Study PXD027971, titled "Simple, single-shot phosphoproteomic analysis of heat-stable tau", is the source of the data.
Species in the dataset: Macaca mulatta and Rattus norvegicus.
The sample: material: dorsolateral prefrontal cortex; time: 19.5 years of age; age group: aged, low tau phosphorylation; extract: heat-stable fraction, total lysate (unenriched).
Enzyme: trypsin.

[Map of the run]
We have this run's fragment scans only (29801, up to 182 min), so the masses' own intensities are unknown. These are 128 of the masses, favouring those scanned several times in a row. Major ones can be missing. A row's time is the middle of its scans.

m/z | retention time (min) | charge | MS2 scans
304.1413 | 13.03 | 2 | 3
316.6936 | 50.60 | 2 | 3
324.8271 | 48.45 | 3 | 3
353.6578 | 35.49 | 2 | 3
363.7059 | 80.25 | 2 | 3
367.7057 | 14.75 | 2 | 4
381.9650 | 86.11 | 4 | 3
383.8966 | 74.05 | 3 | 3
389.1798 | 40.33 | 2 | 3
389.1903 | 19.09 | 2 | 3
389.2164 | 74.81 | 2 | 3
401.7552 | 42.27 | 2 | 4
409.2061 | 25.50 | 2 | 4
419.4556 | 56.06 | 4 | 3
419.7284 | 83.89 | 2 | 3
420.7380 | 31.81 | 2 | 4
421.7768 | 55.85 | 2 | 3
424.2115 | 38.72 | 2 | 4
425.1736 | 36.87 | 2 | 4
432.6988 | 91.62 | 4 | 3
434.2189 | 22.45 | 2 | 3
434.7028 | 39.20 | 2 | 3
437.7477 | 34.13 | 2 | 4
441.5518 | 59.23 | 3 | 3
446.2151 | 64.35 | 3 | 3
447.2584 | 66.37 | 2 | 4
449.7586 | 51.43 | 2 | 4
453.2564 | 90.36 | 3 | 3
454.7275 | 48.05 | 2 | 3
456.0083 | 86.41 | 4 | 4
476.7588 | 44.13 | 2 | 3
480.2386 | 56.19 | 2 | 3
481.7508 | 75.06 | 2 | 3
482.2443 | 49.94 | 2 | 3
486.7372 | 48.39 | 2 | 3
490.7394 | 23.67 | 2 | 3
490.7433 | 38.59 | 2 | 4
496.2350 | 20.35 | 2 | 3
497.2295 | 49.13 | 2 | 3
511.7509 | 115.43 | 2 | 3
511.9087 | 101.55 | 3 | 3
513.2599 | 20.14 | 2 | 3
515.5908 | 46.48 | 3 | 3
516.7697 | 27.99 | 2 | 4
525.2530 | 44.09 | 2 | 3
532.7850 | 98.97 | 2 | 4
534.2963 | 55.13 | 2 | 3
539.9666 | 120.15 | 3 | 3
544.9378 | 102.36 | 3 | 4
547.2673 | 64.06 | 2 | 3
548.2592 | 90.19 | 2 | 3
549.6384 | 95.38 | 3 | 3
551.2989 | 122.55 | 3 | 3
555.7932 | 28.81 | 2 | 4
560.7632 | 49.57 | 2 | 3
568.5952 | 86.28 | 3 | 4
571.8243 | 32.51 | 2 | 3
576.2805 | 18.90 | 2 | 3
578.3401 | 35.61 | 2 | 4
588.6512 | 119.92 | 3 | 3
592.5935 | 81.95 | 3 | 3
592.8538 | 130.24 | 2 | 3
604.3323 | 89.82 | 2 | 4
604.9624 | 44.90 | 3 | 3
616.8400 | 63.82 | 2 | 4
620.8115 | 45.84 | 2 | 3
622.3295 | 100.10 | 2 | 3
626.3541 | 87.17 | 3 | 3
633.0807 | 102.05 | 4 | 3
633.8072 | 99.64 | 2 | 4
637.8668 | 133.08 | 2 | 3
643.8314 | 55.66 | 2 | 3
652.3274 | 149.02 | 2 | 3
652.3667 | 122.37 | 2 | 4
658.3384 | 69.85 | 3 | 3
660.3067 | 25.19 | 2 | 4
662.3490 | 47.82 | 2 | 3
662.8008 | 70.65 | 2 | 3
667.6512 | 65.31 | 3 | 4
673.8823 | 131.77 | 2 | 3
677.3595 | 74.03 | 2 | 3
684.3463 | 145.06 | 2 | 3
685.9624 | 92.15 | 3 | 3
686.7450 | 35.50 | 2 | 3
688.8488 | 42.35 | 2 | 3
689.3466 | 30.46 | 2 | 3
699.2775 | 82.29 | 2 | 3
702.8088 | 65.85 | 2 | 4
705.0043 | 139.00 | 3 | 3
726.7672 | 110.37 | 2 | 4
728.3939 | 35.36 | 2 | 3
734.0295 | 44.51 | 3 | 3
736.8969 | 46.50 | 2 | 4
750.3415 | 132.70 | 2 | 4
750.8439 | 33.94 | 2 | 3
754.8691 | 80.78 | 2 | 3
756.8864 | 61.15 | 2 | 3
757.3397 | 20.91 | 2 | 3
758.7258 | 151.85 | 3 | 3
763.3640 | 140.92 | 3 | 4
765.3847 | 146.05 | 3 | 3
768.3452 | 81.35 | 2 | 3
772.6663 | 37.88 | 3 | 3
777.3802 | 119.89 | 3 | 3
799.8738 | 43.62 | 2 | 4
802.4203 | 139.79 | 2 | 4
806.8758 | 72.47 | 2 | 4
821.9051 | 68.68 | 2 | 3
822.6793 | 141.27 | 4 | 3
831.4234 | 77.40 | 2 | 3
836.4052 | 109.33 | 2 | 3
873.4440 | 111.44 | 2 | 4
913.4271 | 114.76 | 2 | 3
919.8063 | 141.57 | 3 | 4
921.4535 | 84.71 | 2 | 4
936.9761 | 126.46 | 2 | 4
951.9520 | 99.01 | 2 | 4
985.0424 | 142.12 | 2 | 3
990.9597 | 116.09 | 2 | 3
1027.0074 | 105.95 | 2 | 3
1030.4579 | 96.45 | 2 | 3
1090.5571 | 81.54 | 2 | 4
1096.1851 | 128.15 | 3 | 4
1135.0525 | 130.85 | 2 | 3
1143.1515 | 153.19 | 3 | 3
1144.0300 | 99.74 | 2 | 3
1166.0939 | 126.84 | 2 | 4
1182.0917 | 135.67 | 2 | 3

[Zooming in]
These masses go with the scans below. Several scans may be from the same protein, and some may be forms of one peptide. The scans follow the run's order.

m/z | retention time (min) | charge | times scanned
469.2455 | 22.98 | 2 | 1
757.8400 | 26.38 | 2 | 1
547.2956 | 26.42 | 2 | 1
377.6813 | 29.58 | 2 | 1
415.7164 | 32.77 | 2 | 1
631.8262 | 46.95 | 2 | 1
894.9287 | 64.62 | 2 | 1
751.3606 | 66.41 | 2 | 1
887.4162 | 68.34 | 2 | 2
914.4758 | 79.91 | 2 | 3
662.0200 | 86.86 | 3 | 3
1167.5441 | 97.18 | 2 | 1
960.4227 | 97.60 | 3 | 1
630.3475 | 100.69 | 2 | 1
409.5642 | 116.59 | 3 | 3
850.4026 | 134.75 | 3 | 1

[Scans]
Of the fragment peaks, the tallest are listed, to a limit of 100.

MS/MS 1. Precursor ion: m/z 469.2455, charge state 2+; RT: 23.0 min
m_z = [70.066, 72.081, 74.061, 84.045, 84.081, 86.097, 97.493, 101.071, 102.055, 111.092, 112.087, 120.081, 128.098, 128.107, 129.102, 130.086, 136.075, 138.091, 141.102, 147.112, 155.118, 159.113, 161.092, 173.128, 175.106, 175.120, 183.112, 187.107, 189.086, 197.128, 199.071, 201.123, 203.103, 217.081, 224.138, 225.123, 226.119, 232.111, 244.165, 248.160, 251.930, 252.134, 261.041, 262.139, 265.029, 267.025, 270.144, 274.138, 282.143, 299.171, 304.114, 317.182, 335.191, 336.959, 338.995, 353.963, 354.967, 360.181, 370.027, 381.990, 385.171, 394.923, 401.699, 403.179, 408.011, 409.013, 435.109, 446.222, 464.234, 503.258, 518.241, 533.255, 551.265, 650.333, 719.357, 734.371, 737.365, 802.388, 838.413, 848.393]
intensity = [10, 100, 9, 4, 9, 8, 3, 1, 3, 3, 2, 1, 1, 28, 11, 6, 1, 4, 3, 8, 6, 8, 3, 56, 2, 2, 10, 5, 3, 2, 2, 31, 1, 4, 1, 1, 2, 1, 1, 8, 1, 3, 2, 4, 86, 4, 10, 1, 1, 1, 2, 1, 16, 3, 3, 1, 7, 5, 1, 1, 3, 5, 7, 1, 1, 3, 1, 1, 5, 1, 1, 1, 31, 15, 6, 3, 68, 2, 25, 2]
Interpreted peaks: 72.081 is V immonium, 74.061 is T immonium, 84.045 is E-H2O immonium, 84.081 is K-NH3 immonium, 102.055 is E immonium, 129.102 is y1-H2O, 130.086 is y1-NH3, 147.112 is y1, 159.113 is int. SV-CO, 161.092 is int. TS-CO, 173.128 is a2, 183.112 is b2-H2O, 187.107 is int. SV, 189.086 is int. TS, 199.071 is int. SE-H2O, 201.123 is b2, 217.081 is int. SE, 248.160 is y2, 270.144 is b3-H2O, 274.138 is int. SVS, 304.114 is int. SES, 317.182 is y3-H2O, 335.191 is y3, 360.181 is y7-H2O^2, 403.179 is int. SVSE, 446.222 is y4-H2O, 464.234 is y4, 533.255 is y5-H2O, 551.265 is y5, 650.333 is y6, 719.357 is y7-H2O, 737.365 is y7, 838.413 is y8
Best hit: VTSVSESTK (secure, 99%)
Protein: Signal regulatory protein alpha (SIRPA, A0A5F7ZTA6)

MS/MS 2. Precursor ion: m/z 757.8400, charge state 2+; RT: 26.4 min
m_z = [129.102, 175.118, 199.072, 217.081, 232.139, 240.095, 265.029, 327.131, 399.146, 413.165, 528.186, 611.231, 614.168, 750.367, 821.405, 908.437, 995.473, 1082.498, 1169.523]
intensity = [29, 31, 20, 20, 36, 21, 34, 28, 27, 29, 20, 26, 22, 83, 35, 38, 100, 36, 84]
Interpreted peaks: 175.118 is y1, 199.072 is int. SE-H2O, 217.081 is int. SE, 327.131 is b4-H2O, 750.367 is y8, 821.405 is y9, 908.437 is y10, 995.473 is y11, 1082.498 is y12, 1169.523 is y13
Best hit: AGSESSSSAGSSGSLSR at M+1 (probable, 90%)
Protein: cAMP regulated phosphoprotein 21 (ARPP21, F7DCJ5)

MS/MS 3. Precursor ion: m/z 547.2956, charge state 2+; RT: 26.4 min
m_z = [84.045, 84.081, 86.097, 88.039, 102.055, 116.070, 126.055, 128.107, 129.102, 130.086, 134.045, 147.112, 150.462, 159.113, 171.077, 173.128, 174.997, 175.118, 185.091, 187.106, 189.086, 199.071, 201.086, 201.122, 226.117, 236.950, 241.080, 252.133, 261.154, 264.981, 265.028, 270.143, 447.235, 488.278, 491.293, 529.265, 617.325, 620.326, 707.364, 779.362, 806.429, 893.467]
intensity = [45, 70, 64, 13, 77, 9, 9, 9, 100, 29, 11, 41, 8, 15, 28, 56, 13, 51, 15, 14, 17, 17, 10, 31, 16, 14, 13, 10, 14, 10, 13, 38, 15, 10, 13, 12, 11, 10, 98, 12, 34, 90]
Against scan 1, the neutral mass is about 156.10 Da heavier. Shared peaks include scan 1's b2. Moved by the same mass: that scan's y3 to 491.293 (y4 here), y4 to 620.326 (y5 here), y5 to 707.364 (y6 here), y6 to 806.429 (y7 here), y7 to 893.467 (y8 here).
Interpreted peaks: 84.045 is E-H2O immonium, 84.081 is K-NH3 immonium, 102.055 is E immonium, 173.128 is a2, 175.118 is y1, 201.122 is b2, 270.143 is b3-H2O, 447.235 is y8^2, 491.293 is y4, 620.326 is y5, 707.364 is y6, 806.429 is y7, 893.467 is y8
Best hit: VTSVSESTKR (secure, 99%)
Protein: Signal regulatory protein alpha (SIRPA, A0A5F7ZTA6)

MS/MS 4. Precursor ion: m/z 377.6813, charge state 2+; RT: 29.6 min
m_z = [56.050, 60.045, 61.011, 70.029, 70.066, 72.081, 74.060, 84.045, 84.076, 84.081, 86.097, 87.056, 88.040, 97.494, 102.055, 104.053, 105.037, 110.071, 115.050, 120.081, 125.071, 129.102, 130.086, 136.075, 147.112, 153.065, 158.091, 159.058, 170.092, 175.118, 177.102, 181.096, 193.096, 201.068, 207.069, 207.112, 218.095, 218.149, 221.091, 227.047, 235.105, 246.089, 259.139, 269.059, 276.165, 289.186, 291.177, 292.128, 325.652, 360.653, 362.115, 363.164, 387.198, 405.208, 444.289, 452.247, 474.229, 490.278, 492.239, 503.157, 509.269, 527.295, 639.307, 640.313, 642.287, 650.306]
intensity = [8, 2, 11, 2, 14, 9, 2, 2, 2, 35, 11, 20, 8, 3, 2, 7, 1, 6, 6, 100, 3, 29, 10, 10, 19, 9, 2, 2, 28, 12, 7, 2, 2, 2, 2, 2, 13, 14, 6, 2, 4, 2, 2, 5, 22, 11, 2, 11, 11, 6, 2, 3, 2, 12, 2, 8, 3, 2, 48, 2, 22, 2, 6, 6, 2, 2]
Interpreted peaks: 84.081 is K-NH3 immonium, 87.056 is a1, 104.053 is M immonium, 129.102 is y1-H2O, 130.086 is y1-NH3, 136.075 is Y immonium, 147.112 is y1, 218.095 is a2, 218.149 is y2, 246.089 is b2, 289.186 is y3, 292.128 is int. GYA, 363.164 is int. GYAA, 452.247 is y4, 492.239 is y5-NH3, 509.269 is y5, 640.313 is y6
Best hit: NMGYAAK (secure, 99%)
Protein: Charged multivesicular body protein 4B (CHMP4B, H9FPW6)

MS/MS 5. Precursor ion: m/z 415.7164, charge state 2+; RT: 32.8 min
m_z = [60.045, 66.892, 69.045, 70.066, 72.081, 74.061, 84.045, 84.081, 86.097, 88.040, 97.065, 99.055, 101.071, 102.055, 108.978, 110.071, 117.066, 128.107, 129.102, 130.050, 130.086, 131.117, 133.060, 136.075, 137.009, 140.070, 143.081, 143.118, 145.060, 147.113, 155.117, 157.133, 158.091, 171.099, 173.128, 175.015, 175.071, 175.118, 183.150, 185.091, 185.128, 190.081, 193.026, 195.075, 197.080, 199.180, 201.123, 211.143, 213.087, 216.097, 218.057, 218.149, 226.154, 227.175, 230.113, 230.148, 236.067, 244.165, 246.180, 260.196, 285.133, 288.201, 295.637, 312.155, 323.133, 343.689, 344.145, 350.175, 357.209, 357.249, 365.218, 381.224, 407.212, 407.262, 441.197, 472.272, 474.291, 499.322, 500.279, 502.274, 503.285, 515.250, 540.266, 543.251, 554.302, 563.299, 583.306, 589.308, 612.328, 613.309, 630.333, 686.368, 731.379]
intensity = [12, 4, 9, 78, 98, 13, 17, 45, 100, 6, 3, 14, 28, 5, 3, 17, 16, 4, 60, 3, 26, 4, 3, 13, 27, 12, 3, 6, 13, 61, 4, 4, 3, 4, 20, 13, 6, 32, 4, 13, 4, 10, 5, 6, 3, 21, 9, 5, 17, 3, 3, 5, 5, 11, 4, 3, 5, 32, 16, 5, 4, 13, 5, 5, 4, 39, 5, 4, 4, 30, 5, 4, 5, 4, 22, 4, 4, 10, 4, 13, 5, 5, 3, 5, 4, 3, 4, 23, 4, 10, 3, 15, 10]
Interpreted peaks: 60.045 is S immonium, 70.066 is P immonium, 72.081 is V immonium, 84.045 is E-H2O immonium, 84.081 is K-NH3 immonium, 88.040 is D immonium, 102.055 is E immonium, 117.066 is a2, 129.102 is y1-H2O, 130.086 is y1-NH3, 145.060 is b2, 147.113 is y1, 246.180 is y2, 312.155 is int. PDV, 343.689 is y6^2, 344.145 is int. DVE, 357.209 is y3-H2O, 441.197 is int. PDVE, 474.291 is y4, 540.266 is int. PDVEV, 686.368 is y6
Best hit: GSPDVEVK (favoured, 70%)
Protein: Signal regulatory protein alpha (SIRPA, A0A5F7ZTA6), if the peptide is right
Apparently also in the isolation window: VTQHFAK/2 at m/z 415.73, with 201.123 is b2, 218.149 is y2, 365.218 is y3, 502.274 is y4, 613.309 is b5, 630.333 is y5, 731.379 is y6

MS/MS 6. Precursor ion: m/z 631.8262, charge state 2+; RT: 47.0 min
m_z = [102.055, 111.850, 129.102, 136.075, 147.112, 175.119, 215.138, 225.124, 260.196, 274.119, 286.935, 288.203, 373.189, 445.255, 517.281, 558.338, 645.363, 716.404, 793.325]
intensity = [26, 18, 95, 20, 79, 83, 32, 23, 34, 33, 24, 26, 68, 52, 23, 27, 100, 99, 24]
Interpreted peaks: none made
Best hit: no confident match

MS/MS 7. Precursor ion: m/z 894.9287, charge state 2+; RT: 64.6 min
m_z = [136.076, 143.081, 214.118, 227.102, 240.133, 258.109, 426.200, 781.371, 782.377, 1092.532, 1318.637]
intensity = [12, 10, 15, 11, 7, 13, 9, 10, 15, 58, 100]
Interpreted peaks: 143.081 is b2, 214.118 is b3, 227.102 is int. EP, 240.133 is int. PAA, 258.109 is int. AGE, 782.377 is y7, 1092.532 is y11, 1318.637 is y13
Best hit: AAAAGEPEPAAASSSFQAR (probable, 90%)
Protein: Multiple C2 and transmembrane domain-containing protein 1 (MCTP1, F6PR89)

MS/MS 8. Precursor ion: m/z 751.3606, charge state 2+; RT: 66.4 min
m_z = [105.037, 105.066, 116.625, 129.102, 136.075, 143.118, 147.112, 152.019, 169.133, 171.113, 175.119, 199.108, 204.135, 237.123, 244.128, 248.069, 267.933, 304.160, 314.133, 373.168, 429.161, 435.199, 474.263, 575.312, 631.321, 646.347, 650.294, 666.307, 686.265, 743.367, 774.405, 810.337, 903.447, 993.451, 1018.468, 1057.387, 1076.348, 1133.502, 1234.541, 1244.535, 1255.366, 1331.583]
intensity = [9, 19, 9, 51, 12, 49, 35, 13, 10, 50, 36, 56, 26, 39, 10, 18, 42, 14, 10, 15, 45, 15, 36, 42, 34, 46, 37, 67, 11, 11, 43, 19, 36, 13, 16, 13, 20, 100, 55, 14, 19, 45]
Interpreted peaks: 143.118 is a2, 171.113 is b2, 175.119 is y1, 199.108 is int. PT, 304.160 is y2, 314.133 is int. PTD, 429.161 is int. PTDD, 474.263 is y4, 575.312 is y5, 646.347 is y6, 666.307 is y12^2, 774.405 is y7, 903.447 is y8, 1018.468 is y9, 1133.502 is y10, 1234.541 is y11, 1331.583 is y12
Best hit: GIPTDDEQATGLER (secure, 99%)
Protein: Cytochrome c oxidase subunit 5B, mitochondrial (LOC707227, A0A5F8A157)

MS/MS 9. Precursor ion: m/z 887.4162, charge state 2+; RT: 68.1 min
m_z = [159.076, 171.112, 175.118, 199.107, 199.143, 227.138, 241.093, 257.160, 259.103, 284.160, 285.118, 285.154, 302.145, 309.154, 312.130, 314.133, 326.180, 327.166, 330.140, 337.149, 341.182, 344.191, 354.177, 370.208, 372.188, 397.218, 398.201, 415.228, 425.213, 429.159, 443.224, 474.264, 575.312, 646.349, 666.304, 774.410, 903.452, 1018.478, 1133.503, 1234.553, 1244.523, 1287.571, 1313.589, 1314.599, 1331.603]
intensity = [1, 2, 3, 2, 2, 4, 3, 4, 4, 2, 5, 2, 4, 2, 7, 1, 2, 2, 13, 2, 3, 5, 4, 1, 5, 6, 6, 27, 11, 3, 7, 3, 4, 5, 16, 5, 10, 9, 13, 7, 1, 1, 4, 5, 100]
Against scan 8, this peptide measures about 272.11 Da heavier. Recurring here: scan 8's y6, y7, y8, y9, y10, y11, y12 and y12^2. Shifted by that mass: that scan's b2 to 443.224 (b6 here).
Interpreted peaks: 159.076 is b2, 171.112 is int. GI, 175.118 is y1, 199.107 is int. PT, 259.103 is int. SGGG, 285.154 is int. GGGI, 302.145 is a5, 312.130 is b5-H2O, 314.133 is int. PTD, 330.140 is b5, 415.228 is a6, 425.213 is b6-H2O, 429.159 is int. PTDD, 443.224 is b6, 474.264 is y4, 575.312 is y5, 646.349 is y6, 666.304 is y12^2, 774.410 is y7, 903.452 is y8, 1018.478 is y9, 1133.503 is y10, 1234.553 is y11, 1313.589 is y12-H2O, 1314.599 is y12-H2O iso1, 1331.603 is y12
Best hit: ASGGGIPTDDEQATGLER (secure, 99%)
Protein: Cytochrome c oxidase subunit 5B, mitochondrial (LOC707227, A0A5F8A157)

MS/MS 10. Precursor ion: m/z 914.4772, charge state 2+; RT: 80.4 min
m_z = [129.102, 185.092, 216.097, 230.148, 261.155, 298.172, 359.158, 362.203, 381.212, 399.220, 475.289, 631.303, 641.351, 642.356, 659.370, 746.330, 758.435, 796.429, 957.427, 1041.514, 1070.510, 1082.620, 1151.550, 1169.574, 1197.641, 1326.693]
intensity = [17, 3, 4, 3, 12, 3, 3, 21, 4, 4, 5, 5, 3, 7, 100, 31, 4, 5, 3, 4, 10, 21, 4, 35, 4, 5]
Interpreted peaks: 129.102 is y1-H2O, 185.092 is int. PS, 216.097 is b3, 230.148 is int. TK, 261.155 is y2, 362.203 is y3, 399.220 is int. PSIT, 475.289 is y4, 631.303 is b7, 659.370 is y6, 746.330 is b8, 758.435 is y7, 957.427 is b10, 1070.510 is b11, 1082.620 is y10, 1169.574 is b12, 1197.641 is y11, 1326.693 is y12
Best hit: GASGTKEDPNLVPSITNK (secure, 99%)
Protein: Cytochrome c oxidase subunit 5B, mitochondrial (LOC707227, A0A5F8A157)

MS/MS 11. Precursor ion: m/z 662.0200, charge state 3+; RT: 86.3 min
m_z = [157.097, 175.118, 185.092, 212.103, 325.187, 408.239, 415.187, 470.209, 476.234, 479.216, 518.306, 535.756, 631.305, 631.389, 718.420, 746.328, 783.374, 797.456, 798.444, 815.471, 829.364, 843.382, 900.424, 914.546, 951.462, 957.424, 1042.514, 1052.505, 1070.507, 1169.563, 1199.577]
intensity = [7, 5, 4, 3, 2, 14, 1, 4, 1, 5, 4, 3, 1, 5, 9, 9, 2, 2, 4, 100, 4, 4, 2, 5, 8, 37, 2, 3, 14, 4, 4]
Against scan 10, this peptide measures about 156.10 Da heavier. Recurring here: that scan's b7, b8, b10 and b11. Moved by the same mass: scan 10's y3 to 518.306 (y4 here), y4 to 631.389 (y5 here), y6 to 815.471 (y7 here), y7 to 914.546 (y8 here).
Interpreted peaks: 157.097 is int. PS-CO, 175.118 is y1, 185.092 is int. PS, 212.103 is int. PN, 325.187 is int. PNL, 408.239 is y7^2, 470.209 is b10-H2O^2, 479.216 is b10^2, 518.306 is y4, 535.756 is b11^2, 631.305 is b7, 631.389 is y5, 718.420 is y6, 746.328 is b8, 797.456 is y7-H2O, 798.444 is y7-NH3, 815.471 is y7, 843.382 is b9, 914.546 is y8, 957.424 is b10, 1042.514 is a11, 1052.505 is b11-H2O, 1070.507 is b11
Best hit: GASGTKEDPNLVPSITNKR (secure, 99%)
Protein: Cytochrome c oxidase subunit 5B, mitochondrial (LOC707227, A0A5F8A157)

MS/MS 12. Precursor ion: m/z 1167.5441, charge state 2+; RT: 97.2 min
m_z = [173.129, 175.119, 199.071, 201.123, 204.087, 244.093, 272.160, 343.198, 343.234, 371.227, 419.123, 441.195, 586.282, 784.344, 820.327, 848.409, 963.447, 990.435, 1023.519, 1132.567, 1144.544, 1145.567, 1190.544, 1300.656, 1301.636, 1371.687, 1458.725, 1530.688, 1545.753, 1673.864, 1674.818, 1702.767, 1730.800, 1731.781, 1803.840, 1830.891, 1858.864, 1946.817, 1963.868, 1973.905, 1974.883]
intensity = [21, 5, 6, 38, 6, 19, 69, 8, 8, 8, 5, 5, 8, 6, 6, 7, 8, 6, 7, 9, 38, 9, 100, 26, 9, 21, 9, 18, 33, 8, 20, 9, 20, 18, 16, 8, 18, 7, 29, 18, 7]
Interpreted peaks: 173.129 is a2, 201.123 is b2, 244.093 is int. QD, 272.160 is b3, 343.198 is y3-H2O, 343.234 is a4, 371.227 is b4, 419.123 is int. C(+57.02)EE, 586.282 is y5-H2O, 1144.544 is y11, 1190.544 is b11, 1300.656 is y12, 1371.687 is y13, 1458.725 is y14, 1530.688 is b15, 1545.753 is y15, 1674.818 is y16, 1730.800 is b17, 1803.840 is y17, 1858.864 is b18, 1946.817 is y18-NH3, 1963.868 is y18, 1973.905 is b19
Best hit: SLAVC(+57.02)EESSARPGGESLQDQTL (secure, 99%)
Protein: a variant or close relative of cAMP regulated phosphoprotein 21 (ARPP21, F7DCJ5)

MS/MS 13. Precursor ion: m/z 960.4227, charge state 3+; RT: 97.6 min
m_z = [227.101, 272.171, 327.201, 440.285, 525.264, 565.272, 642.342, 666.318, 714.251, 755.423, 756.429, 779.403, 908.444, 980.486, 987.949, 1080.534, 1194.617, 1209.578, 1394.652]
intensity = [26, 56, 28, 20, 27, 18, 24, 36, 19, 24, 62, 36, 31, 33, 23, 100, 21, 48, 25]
Interpreted peaks: 227.101 is int. PE, 565.272 is y4, 666.318 is y5, 714.251 is b7-H2O, 779.403 is y6, 908.444 is y7, 987.949 is y18^2, 1080.534 is y9, 1209.578 is y10, 1394.652 is y12
Best hit: AEEEGSEATPEAGPEGQETAEITDFQR at M+1 (probable, 90%)
Protein: Coiled-coil domain containing 9 (CCDC9, A0A5F7ZUE4)

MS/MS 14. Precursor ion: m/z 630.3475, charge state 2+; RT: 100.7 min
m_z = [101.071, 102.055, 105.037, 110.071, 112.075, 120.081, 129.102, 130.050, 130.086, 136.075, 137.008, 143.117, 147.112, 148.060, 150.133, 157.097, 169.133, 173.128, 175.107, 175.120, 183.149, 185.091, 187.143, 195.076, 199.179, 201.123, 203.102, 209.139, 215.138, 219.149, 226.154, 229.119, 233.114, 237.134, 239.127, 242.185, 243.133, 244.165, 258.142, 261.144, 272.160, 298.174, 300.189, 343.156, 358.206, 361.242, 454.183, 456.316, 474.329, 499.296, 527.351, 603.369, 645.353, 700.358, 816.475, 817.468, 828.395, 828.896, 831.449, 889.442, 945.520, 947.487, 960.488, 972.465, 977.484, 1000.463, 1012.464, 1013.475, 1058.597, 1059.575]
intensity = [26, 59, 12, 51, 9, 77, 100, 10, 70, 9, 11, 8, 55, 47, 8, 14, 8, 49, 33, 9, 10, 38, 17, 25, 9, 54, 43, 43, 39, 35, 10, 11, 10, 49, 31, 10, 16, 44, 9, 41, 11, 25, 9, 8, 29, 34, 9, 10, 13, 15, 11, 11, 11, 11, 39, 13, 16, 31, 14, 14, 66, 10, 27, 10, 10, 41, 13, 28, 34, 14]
Interpreted peaks: 102.055 is E immonium, 129.102 is y1-H2O, 130.086 is y1-NH3, 147.112 is y1, 173.128 is a2, 201.123 is b2, 300.189 is b3, 358.206 is y3, 645.353 is y6, 831.449 is y8, 960.488 is y9, 1059.575 is y10
Best hit: SLVESVLSSPNK (secure, 98%)
Protein: inorganic diphosphatase (PPA2, F6PMS8)

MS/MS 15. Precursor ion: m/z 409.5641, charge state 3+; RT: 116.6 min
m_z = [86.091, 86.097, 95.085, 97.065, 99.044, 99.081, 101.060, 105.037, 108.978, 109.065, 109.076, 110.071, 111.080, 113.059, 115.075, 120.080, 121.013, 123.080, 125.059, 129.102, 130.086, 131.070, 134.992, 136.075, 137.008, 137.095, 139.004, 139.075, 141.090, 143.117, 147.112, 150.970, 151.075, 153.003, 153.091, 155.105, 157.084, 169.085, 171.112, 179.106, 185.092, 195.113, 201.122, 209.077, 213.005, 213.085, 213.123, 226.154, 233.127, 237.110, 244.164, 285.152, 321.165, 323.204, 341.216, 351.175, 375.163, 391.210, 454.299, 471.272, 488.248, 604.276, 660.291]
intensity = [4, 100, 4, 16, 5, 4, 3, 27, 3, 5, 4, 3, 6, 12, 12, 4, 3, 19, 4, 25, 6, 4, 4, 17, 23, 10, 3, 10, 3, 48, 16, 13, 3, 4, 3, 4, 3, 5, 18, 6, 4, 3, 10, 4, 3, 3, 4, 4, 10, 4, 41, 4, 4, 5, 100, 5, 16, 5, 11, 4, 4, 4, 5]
Interpreted peaks: 86.097 is L/I immonium, 129.102 is y1-H2O, 130.086 is y1-NH3, 136.075 is Y immonium, 143.117 is a2, 147.112 is y1, 171.112 is b2, 185.092 is int. DP-CO, 195.113 is int. PP, 213.085 is int. DP, 226.154 is y2-H2O, 244.164 is y2, 323.204 is y3-H2O, 341.216 is y3, 375.163 is int. PYN, 454.299 is y4, 471.272 is y8^2, 488.248 is int. PYNI, 660.291 is b6
Best hit: GLDPYNILPPK (secure, 99%)
Protein: Cytochrome c oxidase subunit 5B, mitochondrial (LOC707227, A0A5F8A157)

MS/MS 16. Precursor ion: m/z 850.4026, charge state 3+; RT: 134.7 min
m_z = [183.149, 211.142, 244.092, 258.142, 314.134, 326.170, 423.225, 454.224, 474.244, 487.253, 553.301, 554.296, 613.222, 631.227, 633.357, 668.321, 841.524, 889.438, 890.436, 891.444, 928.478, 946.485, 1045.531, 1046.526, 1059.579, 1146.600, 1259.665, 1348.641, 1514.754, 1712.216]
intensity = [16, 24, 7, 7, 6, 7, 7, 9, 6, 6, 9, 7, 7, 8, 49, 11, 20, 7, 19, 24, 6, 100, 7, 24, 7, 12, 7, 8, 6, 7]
Interpreted peaks: 183.149 is int. PL-CO, 211.142 is int. PL, 244.092 is b2, 258.142 is y2-H2O, 314.134 is int. PSE, 326.170 is int. PLD, 423.225 is y3, 454.224 is int. PLDQ, 487.253 is int. EPIF, 631.227 is b7-H2O, 633.357 is y5, 668.321 is int. PLDQVD, 928.478 is y8-H2O, 946.485 is y8, 1059.579 is y9, 1146.600 is y10, 1348.641 is y12
Best hit: ENSSGSSPLDQVDSSLPSEPIFEK (probable, 90%)
Protein: RING-type E3 ubiquitin transferase (PJA2, F7CCX5)

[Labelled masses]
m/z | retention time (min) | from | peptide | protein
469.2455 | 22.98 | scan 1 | VTSVSESTK | SIRPA
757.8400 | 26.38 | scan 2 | AGSESSSSAGSSGSLSR at M+1 | ARPP21
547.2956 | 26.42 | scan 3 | VTSVSESTKR | SIRPA
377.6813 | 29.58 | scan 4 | NMGYAAK | CHMP4B
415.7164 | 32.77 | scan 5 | GSPDVEVK (uncertain) | SIRPA, if the peptide is right
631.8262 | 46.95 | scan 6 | unlabelled | -
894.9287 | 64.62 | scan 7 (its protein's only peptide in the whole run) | AAAAGEPEPAAASSSFQAR | MCTP1 (rests on one peptide)
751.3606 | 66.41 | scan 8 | GIPTDDEQATGLER | Cytochrome c oxidase subunit 5B, mitochondrial (A0A5F8A157)
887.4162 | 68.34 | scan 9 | ASGGGIPTDDEQATGLER | Cytochrome c oxidase subunit 5B, mitochondrial (A0A5F8A157)
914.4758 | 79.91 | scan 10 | GASGTKEDPNLVPSITNK | Cytochrome c oxidase subunit 5B, mitochondrial (A0A5F8A157)
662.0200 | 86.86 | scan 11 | GASGTKEDPNLVPSITNKR | Cytochrome c oxidase subunit 5B, mitochondrial (A0A5F8A157)
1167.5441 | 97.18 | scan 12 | SLAVC(+57.02)EESSARPGGESLQDQTL | a variant or close relative of ARPP21
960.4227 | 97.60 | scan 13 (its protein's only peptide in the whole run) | AEEEGSEATPEAGPEGQETAEITDFQR at M+1 | CCDC9 (rests on one peptide)
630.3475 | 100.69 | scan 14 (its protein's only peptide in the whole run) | SLVESVLSSPNK | PPA2 (rests on one peptide)
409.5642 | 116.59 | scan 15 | GLDPYNILPPK | Cytochrome c oxidase subunit 5B, mitochondrial (A0A5F8A157)
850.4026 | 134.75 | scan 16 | ENSSGSSPLDQVDSSLPSEPIFEK | PJA2

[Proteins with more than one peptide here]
- Scans 1 and 3: 2 peptides of Signal regulatory protein alpha (SIRPA, A0A5F7ZTA6). These scans cover residues 90-99 of its 520 residues. Scan 5 may belong here too.
- Scans 2 and 12: 2 peptides of cAMP regulated phosphoprotein 21 (ARPP21, F7DCJ5) or of its close relatives.
- Scans 8, 9, 10, 11 and 15: 5 peptides of Cytochrome c oxidase subunit 5B, mitochondrial (LOC707227, A0A5F8A157). These scans cover residues 85-102 and 111-140 of its 182 residues.